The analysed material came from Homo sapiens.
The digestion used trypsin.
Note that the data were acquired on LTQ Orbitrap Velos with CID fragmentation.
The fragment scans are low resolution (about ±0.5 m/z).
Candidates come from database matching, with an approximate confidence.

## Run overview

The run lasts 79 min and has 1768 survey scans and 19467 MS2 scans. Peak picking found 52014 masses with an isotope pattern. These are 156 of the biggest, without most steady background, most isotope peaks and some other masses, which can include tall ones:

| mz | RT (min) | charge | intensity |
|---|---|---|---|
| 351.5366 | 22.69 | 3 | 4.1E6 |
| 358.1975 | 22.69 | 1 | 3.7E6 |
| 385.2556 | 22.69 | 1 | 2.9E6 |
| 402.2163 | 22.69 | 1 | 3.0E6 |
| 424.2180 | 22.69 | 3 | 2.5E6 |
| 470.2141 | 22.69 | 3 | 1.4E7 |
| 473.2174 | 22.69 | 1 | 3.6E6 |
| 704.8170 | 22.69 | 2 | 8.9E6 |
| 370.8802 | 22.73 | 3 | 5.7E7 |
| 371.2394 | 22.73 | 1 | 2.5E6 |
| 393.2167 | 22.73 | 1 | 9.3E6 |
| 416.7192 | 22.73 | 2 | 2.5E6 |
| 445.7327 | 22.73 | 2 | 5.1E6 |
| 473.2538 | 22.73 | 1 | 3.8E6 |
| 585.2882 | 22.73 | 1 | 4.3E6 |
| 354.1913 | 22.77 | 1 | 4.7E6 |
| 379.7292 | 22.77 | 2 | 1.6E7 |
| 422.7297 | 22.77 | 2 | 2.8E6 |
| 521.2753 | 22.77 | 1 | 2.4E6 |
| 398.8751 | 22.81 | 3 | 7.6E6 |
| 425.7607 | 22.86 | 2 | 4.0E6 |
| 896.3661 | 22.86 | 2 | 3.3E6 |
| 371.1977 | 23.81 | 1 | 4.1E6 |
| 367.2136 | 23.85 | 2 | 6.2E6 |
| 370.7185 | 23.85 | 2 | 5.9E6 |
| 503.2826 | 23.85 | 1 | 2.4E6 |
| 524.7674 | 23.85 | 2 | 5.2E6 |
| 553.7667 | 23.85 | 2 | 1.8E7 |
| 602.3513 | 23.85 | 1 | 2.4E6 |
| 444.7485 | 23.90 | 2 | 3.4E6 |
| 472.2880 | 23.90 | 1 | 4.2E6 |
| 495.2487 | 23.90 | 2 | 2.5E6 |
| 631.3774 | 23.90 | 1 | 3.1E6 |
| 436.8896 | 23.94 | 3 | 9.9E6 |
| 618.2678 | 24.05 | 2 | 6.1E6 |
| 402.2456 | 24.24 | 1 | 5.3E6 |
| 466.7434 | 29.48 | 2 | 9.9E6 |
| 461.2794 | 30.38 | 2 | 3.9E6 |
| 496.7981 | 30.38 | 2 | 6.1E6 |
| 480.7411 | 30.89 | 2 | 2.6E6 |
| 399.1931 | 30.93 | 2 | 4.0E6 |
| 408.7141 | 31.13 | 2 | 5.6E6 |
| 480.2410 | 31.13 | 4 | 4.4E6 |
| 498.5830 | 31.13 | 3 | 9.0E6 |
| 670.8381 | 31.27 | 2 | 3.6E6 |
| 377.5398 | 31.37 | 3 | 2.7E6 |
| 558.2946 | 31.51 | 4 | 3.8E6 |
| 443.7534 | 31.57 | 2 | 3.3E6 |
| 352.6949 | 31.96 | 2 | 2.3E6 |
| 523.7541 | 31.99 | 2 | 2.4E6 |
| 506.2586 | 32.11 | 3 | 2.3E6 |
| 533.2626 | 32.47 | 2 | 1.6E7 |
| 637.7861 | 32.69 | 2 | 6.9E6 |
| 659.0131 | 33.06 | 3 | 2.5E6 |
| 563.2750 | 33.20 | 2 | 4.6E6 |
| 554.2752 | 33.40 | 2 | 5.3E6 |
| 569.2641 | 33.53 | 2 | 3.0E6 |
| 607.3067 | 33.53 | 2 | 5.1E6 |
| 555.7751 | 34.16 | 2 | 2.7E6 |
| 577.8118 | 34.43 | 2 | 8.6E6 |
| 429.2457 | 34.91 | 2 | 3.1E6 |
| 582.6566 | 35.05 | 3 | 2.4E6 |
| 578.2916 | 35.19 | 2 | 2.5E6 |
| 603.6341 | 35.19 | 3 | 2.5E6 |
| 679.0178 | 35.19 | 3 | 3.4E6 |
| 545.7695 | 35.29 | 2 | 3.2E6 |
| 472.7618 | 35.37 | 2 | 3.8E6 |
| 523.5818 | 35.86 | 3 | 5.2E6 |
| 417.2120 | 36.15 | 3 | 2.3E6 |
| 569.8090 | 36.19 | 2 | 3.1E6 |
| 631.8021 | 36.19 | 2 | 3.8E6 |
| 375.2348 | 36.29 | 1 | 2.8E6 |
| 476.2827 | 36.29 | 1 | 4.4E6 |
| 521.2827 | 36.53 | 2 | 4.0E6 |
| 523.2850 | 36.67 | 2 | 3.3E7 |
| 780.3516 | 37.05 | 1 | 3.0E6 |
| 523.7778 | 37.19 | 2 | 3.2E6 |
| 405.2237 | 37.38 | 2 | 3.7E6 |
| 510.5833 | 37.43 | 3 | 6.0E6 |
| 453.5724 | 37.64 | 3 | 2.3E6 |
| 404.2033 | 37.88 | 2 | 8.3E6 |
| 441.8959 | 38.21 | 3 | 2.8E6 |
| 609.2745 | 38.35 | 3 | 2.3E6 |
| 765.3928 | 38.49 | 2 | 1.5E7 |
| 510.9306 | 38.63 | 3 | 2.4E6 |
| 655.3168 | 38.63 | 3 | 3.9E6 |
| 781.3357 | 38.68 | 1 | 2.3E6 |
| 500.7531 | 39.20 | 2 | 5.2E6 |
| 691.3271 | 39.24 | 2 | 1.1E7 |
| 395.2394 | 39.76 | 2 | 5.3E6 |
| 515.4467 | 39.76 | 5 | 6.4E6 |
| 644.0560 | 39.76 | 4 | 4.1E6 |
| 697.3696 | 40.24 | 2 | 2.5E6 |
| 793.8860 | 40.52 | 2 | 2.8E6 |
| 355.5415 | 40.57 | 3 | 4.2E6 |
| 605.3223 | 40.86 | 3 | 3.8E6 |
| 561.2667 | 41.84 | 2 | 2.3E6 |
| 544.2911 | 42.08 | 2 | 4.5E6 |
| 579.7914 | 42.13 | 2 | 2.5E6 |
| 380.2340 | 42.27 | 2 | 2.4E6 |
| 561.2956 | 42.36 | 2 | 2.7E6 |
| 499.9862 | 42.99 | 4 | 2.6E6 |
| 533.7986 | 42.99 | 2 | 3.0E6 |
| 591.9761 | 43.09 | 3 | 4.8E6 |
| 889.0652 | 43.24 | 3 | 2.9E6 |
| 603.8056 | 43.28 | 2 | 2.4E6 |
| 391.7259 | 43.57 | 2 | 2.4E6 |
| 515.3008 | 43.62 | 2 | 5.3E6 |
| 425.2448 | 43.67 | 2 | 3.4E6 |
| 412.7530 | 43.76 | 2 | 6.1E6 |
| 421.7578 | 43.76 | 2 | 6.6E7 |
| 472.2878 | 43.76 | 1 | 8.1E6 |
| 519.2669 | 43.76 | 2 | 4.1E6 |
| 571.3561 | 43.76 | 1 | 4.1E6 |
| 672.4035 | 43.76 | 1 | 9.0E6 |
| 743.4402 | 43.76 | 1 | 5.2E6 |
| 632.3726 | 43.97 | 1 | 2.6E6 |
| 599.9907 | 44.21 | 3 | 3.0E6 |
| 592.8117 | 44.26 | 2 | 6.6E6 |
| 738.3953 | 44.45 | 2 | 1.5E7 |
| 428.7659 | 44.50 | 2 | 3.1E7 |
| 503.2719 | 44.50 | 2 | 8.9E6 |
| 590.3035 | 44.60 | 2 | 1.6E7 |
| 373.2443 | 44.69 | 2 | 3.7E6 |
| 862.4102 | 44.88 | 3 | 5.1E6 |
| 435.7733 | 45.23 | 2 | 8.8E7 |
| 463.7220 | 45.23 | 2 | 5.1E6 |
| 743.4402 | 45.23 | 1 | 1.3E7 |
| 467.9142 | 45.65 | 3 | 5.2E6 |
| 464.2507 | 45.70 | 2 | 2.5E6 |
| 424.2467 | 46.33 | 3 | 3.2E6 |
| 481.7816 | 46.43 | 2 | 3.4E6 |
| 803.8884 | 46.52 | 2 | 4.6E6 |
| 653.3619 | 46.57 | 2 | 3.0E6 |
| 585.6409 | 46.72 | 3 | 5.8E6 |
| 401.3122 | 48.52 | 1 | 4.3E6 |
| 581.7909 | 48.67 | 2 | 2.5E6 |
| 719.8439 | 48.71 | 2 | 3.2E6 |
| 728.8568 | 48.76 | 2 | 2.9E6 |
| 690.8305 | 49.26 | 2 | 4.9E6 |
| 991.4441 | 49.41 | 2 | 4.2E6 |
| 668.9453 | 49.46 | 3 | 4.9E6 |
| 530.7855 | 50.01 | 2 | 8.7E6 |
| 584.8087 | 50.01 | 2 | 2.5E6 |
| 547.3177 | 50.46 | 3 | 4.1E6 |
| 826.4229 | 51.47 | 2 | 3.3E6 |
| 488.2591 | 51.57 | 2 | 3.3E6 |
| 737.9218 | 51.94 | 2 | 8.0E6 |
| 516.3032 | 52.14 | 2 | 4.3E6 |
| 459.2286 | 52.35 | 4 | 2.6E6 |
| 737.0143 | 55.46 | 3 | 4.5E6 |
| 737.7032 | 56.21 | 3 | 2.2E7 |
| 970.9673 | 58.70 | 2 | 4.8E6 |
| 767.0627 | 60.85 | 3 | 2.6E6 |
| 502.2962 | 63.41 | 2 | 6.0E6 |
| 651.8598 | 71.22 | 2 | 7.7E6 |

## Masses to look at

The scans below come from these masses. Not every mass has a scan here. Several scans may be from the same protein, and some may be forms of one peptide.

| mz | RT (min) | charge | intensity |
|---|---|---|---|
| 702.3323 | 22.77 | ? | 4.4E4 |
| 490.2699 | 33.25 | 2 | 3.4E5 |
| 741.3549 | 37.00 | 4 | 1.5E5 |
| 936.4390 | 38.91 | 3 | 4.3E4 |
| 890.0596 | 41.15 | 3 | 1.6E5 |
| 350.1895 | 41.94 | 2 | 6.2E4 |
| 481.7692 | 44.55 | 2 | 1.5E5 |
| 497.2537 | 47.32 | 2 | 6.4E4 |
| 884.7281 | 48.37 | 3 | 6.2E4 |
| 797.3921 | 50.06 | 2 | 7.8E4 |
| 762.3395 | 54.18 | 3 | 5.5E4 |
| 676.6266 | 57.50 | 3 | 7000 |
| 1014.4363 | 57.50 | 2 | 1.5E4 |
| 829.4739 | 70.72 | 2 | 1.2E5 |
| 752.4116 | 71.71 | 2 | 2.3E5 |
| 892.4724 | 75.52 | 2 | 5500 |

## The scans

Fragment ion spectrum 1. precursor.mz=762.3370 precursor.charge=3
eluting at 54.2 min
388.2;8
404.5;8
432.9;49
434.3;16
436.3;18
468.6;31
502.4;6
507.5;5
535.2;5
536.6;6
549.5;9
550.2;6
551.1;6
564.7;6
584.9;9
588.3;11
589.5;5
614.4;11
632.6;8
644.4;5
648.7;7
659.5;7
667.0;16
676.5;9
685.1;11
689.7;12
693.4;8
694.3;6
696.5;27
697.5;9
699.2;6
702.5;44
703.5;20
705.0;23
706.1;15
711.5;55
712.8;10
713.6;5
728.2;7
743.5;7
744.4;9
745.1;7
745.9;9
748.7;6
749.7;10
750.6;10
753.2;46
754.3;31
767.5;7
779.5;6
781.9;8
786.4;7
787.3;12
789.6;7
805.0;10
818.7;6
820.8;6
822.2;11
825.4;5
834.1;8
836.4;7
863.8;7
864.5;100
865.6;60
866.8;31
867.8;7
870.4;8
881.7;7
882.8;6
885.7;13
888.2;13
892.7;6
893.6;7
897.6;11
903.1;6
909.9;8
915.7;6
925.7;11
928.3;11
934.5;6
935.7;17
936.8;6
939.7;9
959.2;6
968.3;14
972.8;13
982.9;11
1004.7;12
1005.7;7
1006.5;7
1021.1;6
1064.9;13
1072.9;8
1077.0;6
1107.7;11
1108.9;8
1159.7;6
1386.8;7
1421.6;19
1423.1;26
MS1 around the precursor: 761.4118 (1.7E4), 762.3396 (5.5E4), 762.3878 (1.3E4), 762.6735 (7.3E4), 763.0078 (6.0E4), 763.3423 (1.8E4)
Assigned peaks: {"y3": 436.3, "y4": 549.5, "y5": 696.5, "y6": 767.5, "y7": 864.5, "y7^2": 432.9, "y8": 935.7, "y8^2": 468.6, "y12^2": 728.2, "b6": 702.5, "b12": 1421.6, "b12^2": 711.5, "b16^2": 925.7, "b17^2": 982.9, "b11-H2O^2": 667.0, "y5 M+1": 697.5, "b6 M+1": 703.5, "y7 M+1": 865.6, "y8 M+1": 936.8}
Peptide call: EKEAEDEENFEAPAFLNM(ox)R (99%)
Protein: Cell division cycle-associated protein 2 (CDCA2, Q69YH5)

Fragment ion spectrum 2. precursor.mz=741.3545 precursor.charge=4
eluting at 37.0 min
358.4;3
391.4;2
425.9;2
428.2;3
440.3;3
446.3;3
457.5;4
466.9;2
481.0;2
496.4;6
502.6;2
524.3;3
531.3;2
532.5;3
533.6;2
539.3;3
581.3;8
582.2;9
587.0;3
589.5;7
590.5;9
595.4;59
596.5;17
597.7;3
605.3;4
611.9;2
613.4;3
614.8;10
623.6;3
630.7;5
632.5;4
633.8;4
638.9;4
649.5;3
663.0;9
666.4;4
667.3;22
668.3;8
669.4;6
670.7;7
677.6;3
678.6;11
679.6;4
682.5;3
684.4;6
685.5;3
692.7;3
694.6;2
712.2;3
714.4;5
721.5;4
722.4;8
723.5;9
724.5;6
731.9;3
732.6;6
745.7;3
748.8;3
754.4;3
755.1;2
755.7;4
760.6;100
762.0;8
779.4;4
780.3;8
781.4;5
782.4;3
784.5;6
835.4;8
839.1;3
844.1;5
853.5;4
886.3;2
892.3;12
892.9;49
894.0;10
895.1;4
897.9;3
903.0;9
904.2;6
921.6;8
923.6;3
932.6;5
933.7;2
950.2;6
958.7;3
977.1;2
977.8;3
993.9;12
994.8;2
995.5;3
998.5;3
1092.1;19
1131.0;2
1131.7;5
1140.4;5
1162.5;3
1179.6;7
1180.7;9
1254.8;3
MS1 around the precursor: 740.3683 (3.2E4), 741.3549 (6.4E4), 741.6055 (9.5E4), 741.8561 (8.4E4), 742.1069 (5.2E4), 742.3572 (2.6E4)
Assigned peaks: {"y9": 932.6, "y13^2": 614.8, "y14^2": 678.6, "y15^2": 722.4, "y18^2": 892.3, "y18^3": 595.4, "y20^2": 993.9, "y20^3": 663.0, "y27^3": 903.0, "b5": 613.4, "b11": 1179.6, "b11^2": 590.5, "b6-NH3": 667.3, "b14^2 or y23^3": 760.6, "b6-NH3 M+1": 668.3, "y9 M+1": 933.7}
Peptide call: QKPQMAPPVSDPENSQGPAAGSSDEPGKR (99%)
Protein: Cell division cycle-associated protein 2 (CDCA2, Q69YH5)

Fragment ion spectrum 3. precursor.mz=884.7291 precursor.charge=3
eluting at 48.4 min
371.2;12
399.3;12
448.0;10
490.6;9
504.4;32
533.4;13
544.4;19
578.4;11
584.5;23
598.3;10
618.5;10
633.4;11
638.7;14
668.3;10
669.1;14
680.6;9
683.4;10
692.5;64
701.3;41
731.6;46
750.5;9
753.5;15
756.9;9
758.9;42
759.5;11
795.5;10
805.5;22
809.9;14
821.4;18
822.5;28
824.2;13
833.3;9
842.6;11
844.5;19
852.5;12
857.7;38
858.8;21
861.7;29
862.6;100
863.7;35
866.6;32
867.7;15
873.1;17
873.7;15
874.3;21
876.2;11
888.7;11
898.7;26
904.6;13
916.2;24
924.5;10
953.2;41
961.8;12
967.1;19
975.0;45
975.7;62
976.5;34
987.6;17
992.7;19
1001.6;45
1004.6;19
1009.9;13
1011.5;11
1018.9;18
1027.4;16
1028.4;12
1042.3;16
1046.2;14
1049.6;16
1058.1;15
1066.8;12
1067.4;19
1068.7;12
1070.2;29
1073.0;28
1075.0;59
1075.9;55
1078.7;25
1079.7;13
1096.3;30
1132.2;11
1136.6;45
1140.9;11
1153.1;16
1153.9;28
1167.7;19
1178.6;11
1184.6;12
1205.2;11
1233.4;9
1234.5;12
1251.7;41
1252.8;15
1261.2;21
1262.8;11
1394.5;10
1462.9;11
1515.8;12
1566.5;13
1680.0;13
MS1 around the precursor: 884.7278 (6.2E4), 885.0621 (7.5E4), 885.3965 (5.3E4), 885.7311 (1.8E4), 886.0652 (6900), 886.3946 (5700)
Assigned peaks: {"y4": 504.4, "y6": 731.6, "y7": 862.6, "y8": 975.7, "y12^2": 701.3, "y13^2": 758.9, "y16^2": 924.5, "y17^2": 975.0, "y20^2": 1096.3, "b7": 633.4, "b9": 805.5, "b12": 1136.6, "b13": 1251.7, "b19^2": 961.8, "b20^2": 1018.9, "b21^2": 1075.0, "b22^2": 1132.2, "y7-H2O": 844.5, "y7 M+1": 863.7, "b13 M+1": 1252.8}
Peptide call: SSSSLGNATSDEDPNTNIMNINENK (99%)
Protein: Cell division cycle-associated protein 2 (CDCA2, Q69YH5)

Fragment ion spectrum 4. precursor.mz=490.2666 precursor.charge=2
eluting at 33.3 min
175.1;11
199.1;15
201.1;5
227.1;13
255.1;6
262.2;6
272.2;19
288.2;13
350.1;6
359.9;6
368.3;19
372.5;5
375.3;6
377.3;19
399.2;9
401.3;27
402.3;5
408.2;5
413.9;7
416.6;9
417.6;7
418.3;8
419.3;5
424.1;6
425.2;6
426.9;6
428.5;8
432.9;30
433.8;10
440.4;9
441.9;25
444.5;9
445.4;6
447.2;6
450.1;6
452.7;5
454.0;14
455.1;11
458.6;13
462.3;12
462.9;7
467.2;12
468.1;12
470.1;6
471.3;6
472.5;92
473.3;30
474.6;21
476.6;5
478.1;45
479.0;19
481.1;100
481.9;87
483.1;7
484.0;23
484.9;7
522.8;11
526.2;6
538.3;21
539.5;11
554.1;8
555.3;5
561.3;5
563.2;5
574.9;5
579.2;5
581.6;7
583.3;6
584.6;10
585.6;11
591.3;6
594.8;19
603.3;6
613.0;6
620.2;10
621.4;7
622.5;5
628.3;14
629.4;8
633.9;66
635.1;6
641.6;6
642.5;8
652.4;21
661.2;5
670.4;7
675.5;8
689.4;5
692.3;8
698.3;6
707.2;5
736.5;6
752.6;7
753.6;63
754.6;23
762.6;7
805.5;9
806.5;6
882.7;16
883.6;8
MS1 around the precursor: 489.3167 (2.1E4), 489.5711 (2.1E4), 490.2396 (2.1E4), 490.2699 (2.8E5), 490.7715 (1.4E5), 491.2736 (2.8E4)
Assigned peaks: {"y1": 175.1, "y2": 288.2, "y3": 401.3, "y4": 538.3, "y5": 652.4, "y6": 753.6, "y6^2": 377.3, "y7": 882.7, "b2": 227.1, "b5": 579.2, "b6": 692.3, "b7": 805.5, "y7-H2O^2": 432.9, "b5-H2O": 561.3, "a2": 199.1, "parent-H2O^2": 481.1, "y3 M+1": 402.3, "y6 M+1": 754.6, "b7 M+1": 806.5, "y7 M+1": 883.6}
Peptide call: PETNHLIR (99%)
Protein: Cell division cycle-associated protein 2 (CDCA2, Q69YH5)

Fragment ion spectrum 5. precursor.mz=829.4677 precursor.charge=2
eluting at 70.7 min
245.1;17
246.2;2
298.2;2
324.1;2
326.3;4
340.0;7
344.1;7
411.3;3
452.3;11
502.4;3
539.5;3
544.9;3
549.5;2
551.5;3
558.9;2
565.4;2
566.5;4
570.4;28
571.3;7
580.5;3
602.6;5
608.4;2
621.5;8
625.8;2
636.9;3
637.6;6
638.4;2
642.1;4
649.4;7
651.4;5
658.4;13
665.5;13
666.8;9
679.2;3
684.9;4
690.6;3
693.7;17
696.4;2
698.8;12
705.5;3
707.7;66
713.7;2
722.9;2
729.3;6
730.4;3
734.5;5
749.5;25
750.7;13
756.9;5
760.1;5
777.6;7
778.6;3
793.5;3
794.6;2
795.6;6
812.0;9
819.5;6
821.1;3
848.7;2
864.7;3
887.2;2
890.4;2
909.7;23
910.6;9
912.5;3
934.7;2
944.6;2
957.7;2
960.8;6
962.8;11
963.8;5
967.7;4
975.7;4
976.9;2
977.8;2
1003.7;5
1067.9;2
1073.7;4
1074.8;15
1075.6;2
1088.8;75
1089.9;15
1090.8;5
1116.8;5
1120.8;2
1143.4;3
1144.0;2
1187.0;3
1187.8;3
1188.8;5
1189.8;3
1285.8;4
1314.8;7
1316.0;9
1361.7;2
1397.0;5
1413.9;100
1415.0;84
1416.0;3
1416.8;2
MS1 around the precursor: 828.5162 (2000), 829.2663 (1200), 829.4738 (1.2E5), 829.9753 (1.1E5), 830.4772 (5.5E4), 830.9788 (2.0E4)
Assigned peaks: {"y2": 245.1, "y3": 344.1, "y5": 570.4, "y8": 909.7, "b4": 452.3, "b5": 539.5, "b7": 749.5, "b9": 975.7, "b10": 1088.8, "b12": 1314.8, "b13": 1413.9, "b13^2": 707.7, "y3-H2O": 326.3, "y6-H2O": 665.5, "b9-H2O": 957.7, "a6": 608.4, "y5 M+1": 571.3, "b7 M+1": 750.7, "y8 M+1": 910.6, "b9 M+1": 976.9, "b10 M+1": 1089.9, "b13 M+1": 1415.0}
Peptide call: KPLLSPIPELPEVPE (98%)
Protein: Cell division cycle-associated protein 2 (CDCA2, Q69YH5)

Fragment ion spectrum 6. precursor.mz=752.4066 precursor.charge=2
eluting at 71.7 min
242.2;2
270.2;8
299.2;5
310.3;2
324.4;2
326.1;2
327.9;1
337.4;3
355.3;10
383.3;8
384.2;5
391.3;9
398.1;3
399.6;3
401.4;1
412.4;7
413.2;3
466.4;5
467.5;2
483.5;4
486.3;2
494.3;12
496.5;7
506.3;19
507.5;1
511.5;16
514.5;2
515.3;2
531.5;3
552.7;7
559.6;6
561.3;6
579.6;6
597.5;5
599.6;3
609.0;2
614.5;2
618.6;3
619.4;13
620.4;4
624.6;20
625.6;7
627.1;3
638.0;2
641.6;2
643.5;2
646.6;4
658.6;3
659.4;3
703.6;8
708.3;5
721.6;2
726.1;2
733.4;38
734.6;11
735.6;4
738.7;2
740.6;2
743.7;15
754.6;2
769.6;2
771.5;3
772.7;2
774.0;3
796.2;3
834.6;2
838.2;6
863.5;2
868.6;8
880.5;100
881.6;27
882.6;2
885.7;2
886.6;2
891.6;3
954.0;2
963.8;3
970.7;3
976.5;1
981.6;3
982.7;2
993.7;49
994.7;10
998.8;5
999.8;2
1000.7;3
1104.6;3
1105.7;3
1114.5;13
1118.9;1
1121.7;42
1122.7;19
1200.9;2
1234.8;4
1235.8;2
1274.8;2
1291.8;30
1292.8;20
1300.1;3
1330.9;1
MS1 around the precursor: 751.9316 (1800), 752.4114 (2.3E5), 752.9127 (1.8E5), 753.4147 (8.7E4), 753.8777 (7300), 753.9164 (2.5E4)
Assigned peaks: {"y3": 391.3, "y4": 506.3, "y5": 619.4, "y6": 733.4, "y7": 880.5, "y8": 993.7, "y9": 1121.7, "y10": 1234.8, "y11": 1291.8, "b3": 270.2, "b4": 383.3, "b5": 511.5, "b6": 624.6, "b7": 771.5, "b9": 998.8, "y9-NH3": 1104.6, "y11-NH3": 1274.8, "b5-NH3": 494.3, "b8-NH3": 868.6, "b9-NH3": 981.6, "a4": 355.3, "a5": 483.5, "a9": 970.7, "parent-H2O^2": 743.7, "y4 M+1": 507.5, "y5 M+1": 620.4, "b6 M+1": 625.6, "b7 M+1": 772.7, "y7 M+1": 881.6, "b9-NH3 M+1": 982.7, "y8 M+1": 994.7, "b9 M+1": 999.8, "y9 M+1": 1122.7, "y10 M+1": 1235.8, "y11 M+1": 1292.8}
Peptide call: VIGLQIFNIDTDR (99%)
Protein: Cell division cycle-associated protein 2 (CDCA2, Q69YH5)

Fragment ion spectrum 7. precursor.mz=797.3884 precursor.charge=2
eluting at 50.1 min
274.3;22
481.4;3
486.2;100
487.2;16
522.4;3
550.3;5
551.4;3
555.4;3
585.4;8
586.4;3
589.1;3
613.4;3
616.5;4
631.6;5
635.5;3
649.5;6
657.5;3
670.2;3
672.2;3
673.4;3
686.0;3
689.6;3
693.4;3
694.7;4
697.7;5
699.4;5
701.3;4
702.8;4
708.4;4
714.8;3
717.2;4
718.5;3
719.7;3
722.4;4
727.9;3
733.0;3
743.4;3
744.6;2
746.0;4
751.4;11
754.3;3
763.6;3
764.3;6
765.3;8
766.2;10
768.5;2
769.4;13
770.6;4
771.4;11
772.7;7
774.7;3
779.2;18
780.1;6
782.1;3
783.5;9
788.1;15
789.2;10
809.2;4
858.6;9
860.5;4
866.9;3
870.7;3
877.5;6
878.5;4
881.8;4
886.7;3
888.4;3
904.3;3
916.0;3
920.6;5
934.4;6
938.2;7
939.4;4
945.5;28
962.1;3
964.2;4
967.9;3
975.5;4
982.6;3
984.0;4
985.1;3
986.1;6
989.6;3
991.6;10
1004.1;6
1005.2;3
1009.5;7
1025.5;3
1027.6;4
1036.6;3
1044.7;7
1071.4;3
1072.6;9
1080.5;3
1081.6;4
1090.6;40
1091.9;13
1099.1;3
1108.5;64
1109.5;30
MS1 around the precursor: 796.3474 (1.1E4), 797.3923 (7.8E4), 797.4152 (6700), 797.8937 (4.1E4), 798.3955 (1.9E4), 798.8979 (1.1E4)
Assigned peaks: {"y2": 274.3, "y4": 486.2, "y5": 585.4, "y7": 771.4, "y8": 858.6, "y9": 945.5, "b5": 550.3, "b10": 1009.5, "b11": 1108.5, "b7-H2O": 718.5, "b10-H2O": 991.6, "b11-H2O": 1090.6, "a5": 522.4, "y4 M+1": 487.2, "y5 M+1": 586.4, "b11 M+1": 1109.5}
Peptide call: TFTAEVSSDAVPDVR (99%)
Protein: Cell division cycle-associated protein 2 (CDCA2, Q69YH5)

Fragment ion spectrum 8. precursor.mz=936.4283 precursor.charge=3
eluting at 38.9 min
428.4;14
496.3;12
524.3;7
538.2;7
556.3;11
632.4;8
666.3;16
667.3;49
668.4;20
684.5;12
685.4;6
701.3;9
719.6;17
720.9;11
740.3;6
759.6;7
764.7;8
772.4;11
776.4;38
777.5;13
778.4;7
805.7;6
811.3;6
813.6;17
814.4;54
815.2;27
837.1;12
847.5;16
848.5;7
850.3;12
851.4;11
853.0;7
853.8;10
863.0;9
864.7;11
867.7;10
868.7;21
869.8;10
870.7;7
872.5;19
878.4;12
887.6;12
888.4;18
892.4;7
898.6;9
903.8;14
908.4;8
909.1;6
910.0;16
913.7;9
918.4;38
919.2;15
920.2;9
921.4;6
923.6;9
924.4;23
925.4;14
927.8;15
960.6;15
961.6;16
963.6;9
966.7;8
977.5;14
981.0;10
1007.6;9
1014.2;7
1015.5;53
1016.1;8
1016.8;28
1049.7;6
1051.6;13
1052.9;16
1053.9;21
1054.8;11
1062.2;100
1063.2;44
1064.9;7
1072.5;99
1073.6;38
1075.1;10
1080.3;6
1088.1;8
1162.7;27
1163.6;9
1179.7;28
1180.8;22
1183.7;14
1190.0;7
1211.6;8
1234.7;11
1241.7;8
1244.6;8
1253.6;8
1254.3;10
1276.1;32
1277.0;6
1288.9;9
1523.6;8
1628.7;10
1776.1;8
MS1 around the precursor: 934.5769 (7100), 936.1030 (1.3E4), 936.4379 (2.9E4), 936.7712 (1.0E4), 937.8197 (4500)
Assigned peaks: {"y6": 632.4, "y8": 776.4, "y9": 847.5, "y10": 918.4, "y11": 1015.5, "y12": 1072.5, "y17": 1628.7, "y17^2": 814.4, "y18^2": 872.5, "y21^2": 1014.2, "y22^2": 1062.2, "y26^2": 1276.1, "b6": 684.5, "b8": 878.4, "b9": 977.5, "b11": 1179.7, "b16^2": 868.7, "b19^2": 981.0, "b20^2": 1016.8, "b25^2": 1254.3, "y7-H2O": 701.3, "b6-H2O": 666.3, "b6-NH3": 667.3, "b9-NH3": 960.6, "b20-H2O^2": 1007.6, "b6-NH3 M+1": 668.4, "b6 M+1": 685.4, "y8 M+1": 777.5, "y9 M+1": 848.5, "y12 M+1": 1073.6, "b11 M+1": 1180.8}
Peptide call: QKPQMAPPVSDPEN(deam)SQGPAAGSSDEPGK (55%) or QKPQMAPPVSDPENSQ(deam)GPAAGSSDEPGK (15%) or QKPQMAPPVSDPENSQGPAAGSSDEPGK as its M+1 isotope (15%) or other (15%)
Protein: Cell division cycle-associated protein 2 (CDCA2, Q69YH5)

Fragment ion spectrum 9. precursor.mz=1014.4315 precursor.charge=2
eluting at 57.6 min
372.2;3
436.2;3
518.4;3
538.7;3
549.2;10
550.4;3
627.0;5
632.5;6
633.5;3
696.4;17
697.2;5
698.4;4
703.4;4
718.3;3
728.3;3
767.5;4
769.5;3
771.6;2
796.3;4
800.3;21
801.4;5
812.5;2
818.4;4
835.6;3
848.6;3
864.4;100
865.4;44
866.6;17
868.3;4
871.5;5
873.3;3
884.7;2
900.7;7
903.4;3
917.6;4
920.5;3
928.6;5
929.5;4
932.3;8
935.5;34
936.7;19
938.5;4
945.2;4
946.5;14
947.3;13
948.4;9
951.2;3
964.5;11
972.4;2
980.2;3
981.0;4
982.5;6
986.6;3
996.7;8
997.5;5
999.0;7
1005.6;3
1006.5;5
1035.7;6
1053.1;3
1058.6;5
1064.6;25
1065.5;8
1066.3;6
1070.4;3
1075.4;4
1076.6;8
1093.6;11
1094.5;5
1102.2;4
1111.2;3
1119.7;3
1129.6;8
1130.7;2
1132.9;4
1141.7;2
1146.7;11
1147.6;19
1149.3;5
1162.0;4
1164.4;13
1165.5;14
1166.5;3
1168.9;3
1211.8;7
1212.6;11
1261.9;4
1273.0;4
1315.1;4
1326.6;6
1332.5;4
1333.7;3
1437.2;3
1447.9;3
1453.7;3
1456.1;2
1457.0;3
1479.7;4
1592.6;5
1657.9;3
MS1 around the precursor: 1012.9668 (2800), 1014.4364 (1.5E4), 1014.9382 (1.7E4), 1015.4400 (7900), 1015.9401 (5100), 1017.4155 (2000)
Against scan 1, the neutral mass is about 257.14 Da lighter. Recurring here: scan 1's y3, y4, y5, y6, y7 and y8. Shifted by that mass: that scan's b12 to 1164.4 (b10 here).
Assigned peaks: {"y3": 436.2, "y4": 549.2, "y5": 696.4, "y6": 767.5, "y7": 864.4, "y8": 935.5, "y9": 1064.6, "b6": 703.4, "b8": 964.5, "b9": 1093.6, "b10": 1164.4, "b12": 1332.5, "b13": 1479.7, "b14": 1592.6, "b7-NH3": 800.3, "b8-H2O": 946.5, "b9-H2O": 1075.4, "b10-NH3": 1147.6, "y4 M+1": 550.4, "y5 M+1": 697.2, "b7-NH3 M+1": 801.4, "y7 M+1": 865.4, "y9 M+1": 1065.5, "b9 M+1": 1094.5, "b12 M+1": 1333.7}
Peptide call: EAEDEENFEAPAFLNM(ox)R (99%)
Protein: Cell division cycle-associated protein 2 (CDCA2, Q69YH5)

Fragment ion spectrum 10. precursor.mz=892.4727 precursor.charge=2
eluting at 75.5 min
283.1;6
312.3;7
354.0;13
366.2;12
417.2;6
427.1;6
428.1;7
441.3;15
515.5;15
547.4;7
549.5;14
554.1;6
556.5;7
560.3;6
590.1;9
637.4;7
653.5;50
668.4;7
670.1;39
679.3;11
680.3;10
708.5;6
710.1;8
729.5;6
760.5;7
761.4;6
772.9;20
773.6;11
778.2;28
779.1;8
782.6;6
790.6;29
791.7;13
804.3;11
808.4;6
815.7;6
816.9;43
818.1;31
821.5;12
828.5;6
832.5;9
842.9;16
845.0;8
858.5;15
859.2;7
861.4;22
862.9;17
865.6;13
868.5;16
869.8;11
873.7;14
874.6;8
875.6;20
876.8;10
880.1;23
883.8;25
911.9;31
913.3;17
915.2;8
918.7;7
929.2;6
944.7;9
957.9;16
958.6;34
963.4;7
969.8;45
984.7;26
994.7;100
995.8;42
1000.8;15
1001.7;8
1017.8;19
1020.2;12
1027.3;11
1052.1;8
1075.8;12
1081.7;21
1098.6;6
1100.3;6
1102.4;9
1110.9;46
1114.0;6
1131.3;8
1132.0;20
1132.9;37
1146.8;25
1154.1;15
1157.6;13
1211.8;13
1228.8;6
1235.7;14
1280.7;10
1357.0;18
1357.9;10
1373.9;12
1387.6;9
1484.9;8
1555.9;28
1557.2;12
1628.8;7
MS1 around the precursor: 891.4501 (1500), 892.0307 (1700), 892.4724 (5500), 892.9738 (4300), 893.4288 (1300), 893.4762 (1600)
Assigned peaks: {"y7": 653.5, "y10": 994.7, "y11": 1081.7, "b7": 790.6, "b9": 984.7, "b14": 1484.9, "b15": 1555.9, "y8-H2O": 782.6, "b7-NH3": 773.6, "b11-NH3 or y12-NH3": 1211.8, "parent-H2O^2": 883.8, "b7 M+1": 791.7, "y10 M+1": 995.8}
Peptide call: QSVIQFSPPFPGAQAPL (98%)
Protein: Protein strawberry notch homolog 2 (SBNO2, Q9Y2G9)

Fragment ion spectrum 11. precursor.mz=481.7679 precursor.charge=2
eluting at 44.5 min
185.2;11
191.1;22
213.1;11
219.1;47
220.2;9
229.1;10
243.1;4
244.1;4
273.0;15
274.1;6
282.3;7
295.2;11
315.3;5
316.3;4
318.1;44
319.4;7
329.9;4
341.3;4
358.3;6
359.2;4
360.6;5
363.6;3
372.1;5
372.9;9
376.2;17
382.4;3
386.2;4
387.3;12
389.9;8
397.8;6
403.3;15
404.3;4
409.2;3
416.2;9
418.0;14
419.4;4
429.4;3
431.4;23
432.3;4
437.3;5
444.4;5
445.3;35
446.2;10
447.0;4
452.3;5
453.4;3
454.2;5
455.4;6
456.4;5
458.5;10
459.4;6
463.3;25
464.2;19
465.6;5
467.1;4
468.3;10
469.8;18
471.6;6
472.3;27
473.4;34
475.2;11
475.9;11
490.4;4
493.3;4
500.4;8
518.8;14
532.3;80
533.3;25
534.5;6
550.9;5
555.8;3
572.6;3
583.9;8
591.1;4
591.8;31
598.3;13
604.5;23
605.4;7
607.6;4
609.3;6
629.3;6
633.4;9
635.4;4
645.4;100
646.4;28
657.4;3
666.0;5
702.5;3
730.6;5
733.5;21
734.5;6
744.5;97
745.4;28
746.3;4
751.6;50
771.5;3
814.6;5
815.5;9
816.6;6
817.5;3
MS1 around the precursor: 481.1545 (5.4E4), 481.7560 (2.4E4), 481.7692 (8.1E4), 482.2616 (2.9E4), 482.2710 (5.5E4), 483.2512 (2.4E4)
Assigned peaks: {"y3": 358.3, "y4": 445.3, "y5": 532.3, "y6": 645.4, "y7": 744.5, "y7^2": 372.9, "y8": 815.5, "b2": 219.1, "b3": 318.1, "b4": 431.4, "b7": 702.5, "b5-H2O": 500.4, "a4": 403.3, "b4 M+1": 432.3, "y4 M+1": 446.2, "y5 M+1": 533.3, "y6 M+1": 646.4, "y7 M+1": 745.4}
Peptide call: FAVLSSPNK (99%)
Protein: Cell division cycle-associated protein 2 (CDCA2, Q69YH5)

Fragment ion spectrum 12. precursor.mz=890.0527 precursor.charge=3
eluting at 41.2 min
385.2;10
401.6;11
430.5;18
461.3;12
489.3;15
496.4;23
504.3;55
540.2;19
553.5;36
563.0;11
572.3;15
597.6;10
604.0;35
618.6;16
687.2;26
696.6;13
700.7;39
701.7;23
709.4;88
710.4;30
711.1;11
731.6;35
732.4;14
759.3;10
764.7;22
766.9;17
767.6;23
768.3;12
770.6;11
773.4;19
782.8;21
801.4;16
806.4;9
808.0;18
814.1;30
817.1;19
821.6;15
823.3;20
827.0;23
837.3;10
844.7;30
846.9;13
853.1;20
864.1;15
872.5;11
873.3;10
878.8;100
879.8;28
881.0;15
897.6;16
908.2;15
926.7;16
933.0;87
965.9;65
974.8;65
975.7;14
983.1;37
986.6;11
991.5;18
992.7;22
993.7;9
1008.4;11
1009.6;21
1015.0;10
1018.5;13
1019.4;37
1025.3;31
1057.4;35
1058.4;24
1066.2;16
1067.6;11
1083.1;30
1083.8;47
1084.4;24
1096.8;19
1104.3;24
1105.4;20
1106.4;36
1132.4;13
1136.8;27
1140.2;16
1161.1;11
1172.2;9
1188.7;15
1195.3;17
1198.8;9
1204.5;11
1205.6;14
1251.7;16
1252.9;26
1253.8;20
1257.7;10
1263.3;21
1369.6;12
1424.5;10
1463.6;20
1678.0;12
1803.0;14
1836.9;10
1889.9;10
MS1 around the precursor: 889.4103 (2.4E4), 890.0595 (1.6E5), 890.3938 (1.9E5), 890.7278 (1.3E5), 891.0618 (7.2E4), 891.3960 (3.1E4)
Relative to scan 3, the neutral mass is about 15.97 Da heavier. Shared peaks include that scan's b12, b13, y4 and y6. Shifted by that mass, divided by the ion's charge: that scan's b21^2 to 1083.1, b22^2 to 1140.2, y7 to 878.8, y8 to 991.5, y12^2 to 709.4.
Assigned peaks: {"y4": 504.3, "y6": 731.6, "y7": 878.8, "y8": 991.5, "y9^2": 553.5, "y10^2": 604.0, "y12^2": 709.4, "y17^2": 983.1, "y20^2": 1104.3, "y22^2": 1204.5, "b12": 1136.8, "b13": 1251.7, "b16^2": 782.8, "b17": 1678.0, "b21^2": 1083.1, "b22^2": 1140.2, "y12-H2O^2": 700.7, "b24-H2O^2": 1252.9, "y7 M+1": 879.8}
Peptide call: SSSSLGNATSDEDPNTNIM(ox)NINENK (99%)
Protein: Cell division cycle-associated protein 2 (CDCA2, Q69YH5)

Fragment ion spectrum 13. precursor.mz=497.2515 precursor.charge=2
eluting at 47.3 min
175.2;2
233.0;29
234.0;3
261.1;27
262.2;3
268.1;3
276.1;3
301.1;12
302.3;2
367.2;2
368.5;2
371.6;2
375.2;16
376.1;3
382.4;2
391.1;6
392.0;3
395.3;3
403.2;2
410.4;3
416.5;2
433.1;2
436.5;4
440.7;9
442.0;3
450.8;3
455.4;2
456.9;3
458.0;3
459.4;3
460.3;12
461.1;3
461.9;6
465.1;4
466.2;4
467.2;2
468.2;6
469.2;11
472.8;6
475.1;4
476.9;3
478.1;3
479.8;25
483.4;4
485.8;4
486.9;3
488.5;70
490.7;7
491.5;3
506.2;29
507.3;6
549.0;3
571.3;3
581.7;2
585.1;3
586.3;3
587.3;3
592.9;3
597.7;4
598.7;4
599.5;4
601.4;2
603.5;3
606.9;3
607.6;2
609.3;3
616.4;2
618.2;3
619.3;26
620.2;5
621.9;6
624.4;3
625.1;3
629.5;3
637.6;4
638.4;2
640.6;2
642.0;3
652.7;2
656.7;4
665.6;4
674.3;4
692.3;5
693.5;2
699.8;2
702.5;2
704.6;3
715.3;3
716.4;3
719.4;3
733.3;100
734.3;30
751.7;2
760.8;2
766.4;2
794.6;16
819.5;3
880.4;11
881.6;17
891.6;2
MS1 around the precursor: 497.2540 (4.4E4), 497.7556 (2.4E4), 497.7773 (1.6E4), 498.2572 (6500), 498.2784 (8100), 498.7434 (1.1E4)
Against scan 6, this peptide measures about 510.31 Da lighter. Recurring here: scan 6's y3, y4, y5, y6 and y7. Shifted by that mass: scan 6's b7 to 261.1 (b2 here).
Assigned peaks: {"y3": 391.1, "y4": 506.2, "y5": 619.3, "y6": 733.3, "y7": 880.4, "y7^2": 440.7, "b2": 261.1, "b3": 375.2, "y5-H2O^2": 301.1, "y6-H2O": 715.3, "b5-NH3": 586.3, "a2": 233.0, "a4": 460.3, "parent-H2O^2": 488.5, "b3 M+1": 376.1, "y4 M+1": 507.3, "y5 M+1": 620.2, "y6 M+1": 734.3}
Peptide call: IFNIDTDR (99%)
Protein: Cell division cycle-associated protein 2 (CDCA2, Q69YH5)

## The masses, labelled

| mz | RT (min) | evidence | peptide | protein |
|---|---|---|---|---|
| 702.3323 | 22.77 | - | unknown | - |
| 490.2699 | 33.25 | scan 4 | PETNHLIR | CDCA2 |
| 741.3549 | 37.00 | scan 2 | QKPQMAPPVSDPENSQGPAAGSSDEPGKR | CDCA2 |
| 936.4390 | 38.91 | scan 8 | QKPQMAPPVSDPEN(deam)SQGPAAGSSDEPGK (modification uncertain) | CDCA2 |
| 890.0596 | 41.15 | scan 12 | SSSSLGNATSDEDPNTNIM(ox)NINENK | CDCA2 |
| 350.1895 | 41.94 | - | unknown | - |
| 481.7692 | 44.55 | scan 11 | FAVLSSPNK | CDCA2 |
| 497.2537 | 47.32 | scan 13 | IFNIDTDR | CDCA2 |
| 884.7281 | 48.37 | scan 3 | SSSSLGNATSDEDPNTNIMNINENK | CDCA2 |
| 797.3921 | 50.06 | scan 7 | TFTAEVSSDAVPDVR | CDCA2 |
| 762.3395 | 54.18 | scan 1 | EKEAEDEENFEAPAFLNM(ox)R | CDCA2 |
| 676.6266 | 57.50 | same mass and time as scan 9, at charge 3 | EAEDEENFEAPAFLNM(ox)R | CDCA2 |
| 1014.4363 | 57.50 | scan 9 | EAEDEENFEAPAFLNM(ox)R | CDCA2 |
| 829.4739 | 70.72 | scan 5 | KPLLSPIPELPEVPE | CDCA2 |
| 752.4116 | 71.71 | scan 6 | VIGLQIFNIDTDR | CDCA2 |
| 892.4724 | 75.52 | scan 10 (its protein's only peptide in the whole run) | QSVIQFSPPFPGAQAPL | SBNO2 (rests on one peptide) |

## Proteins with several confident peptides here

- Scans 1, 2, 3, 4, 5, 6, 7, 8, 9, 11, 12 and 13: 11 peptides of Cell division cycle-associated protein 2 (CDCA2, Q69YH5). These scans cover residues 99-106, 221-233, 294-308, 370-388, 465-473, 587-601, 665-689 and 946-974 of its 1023 residues.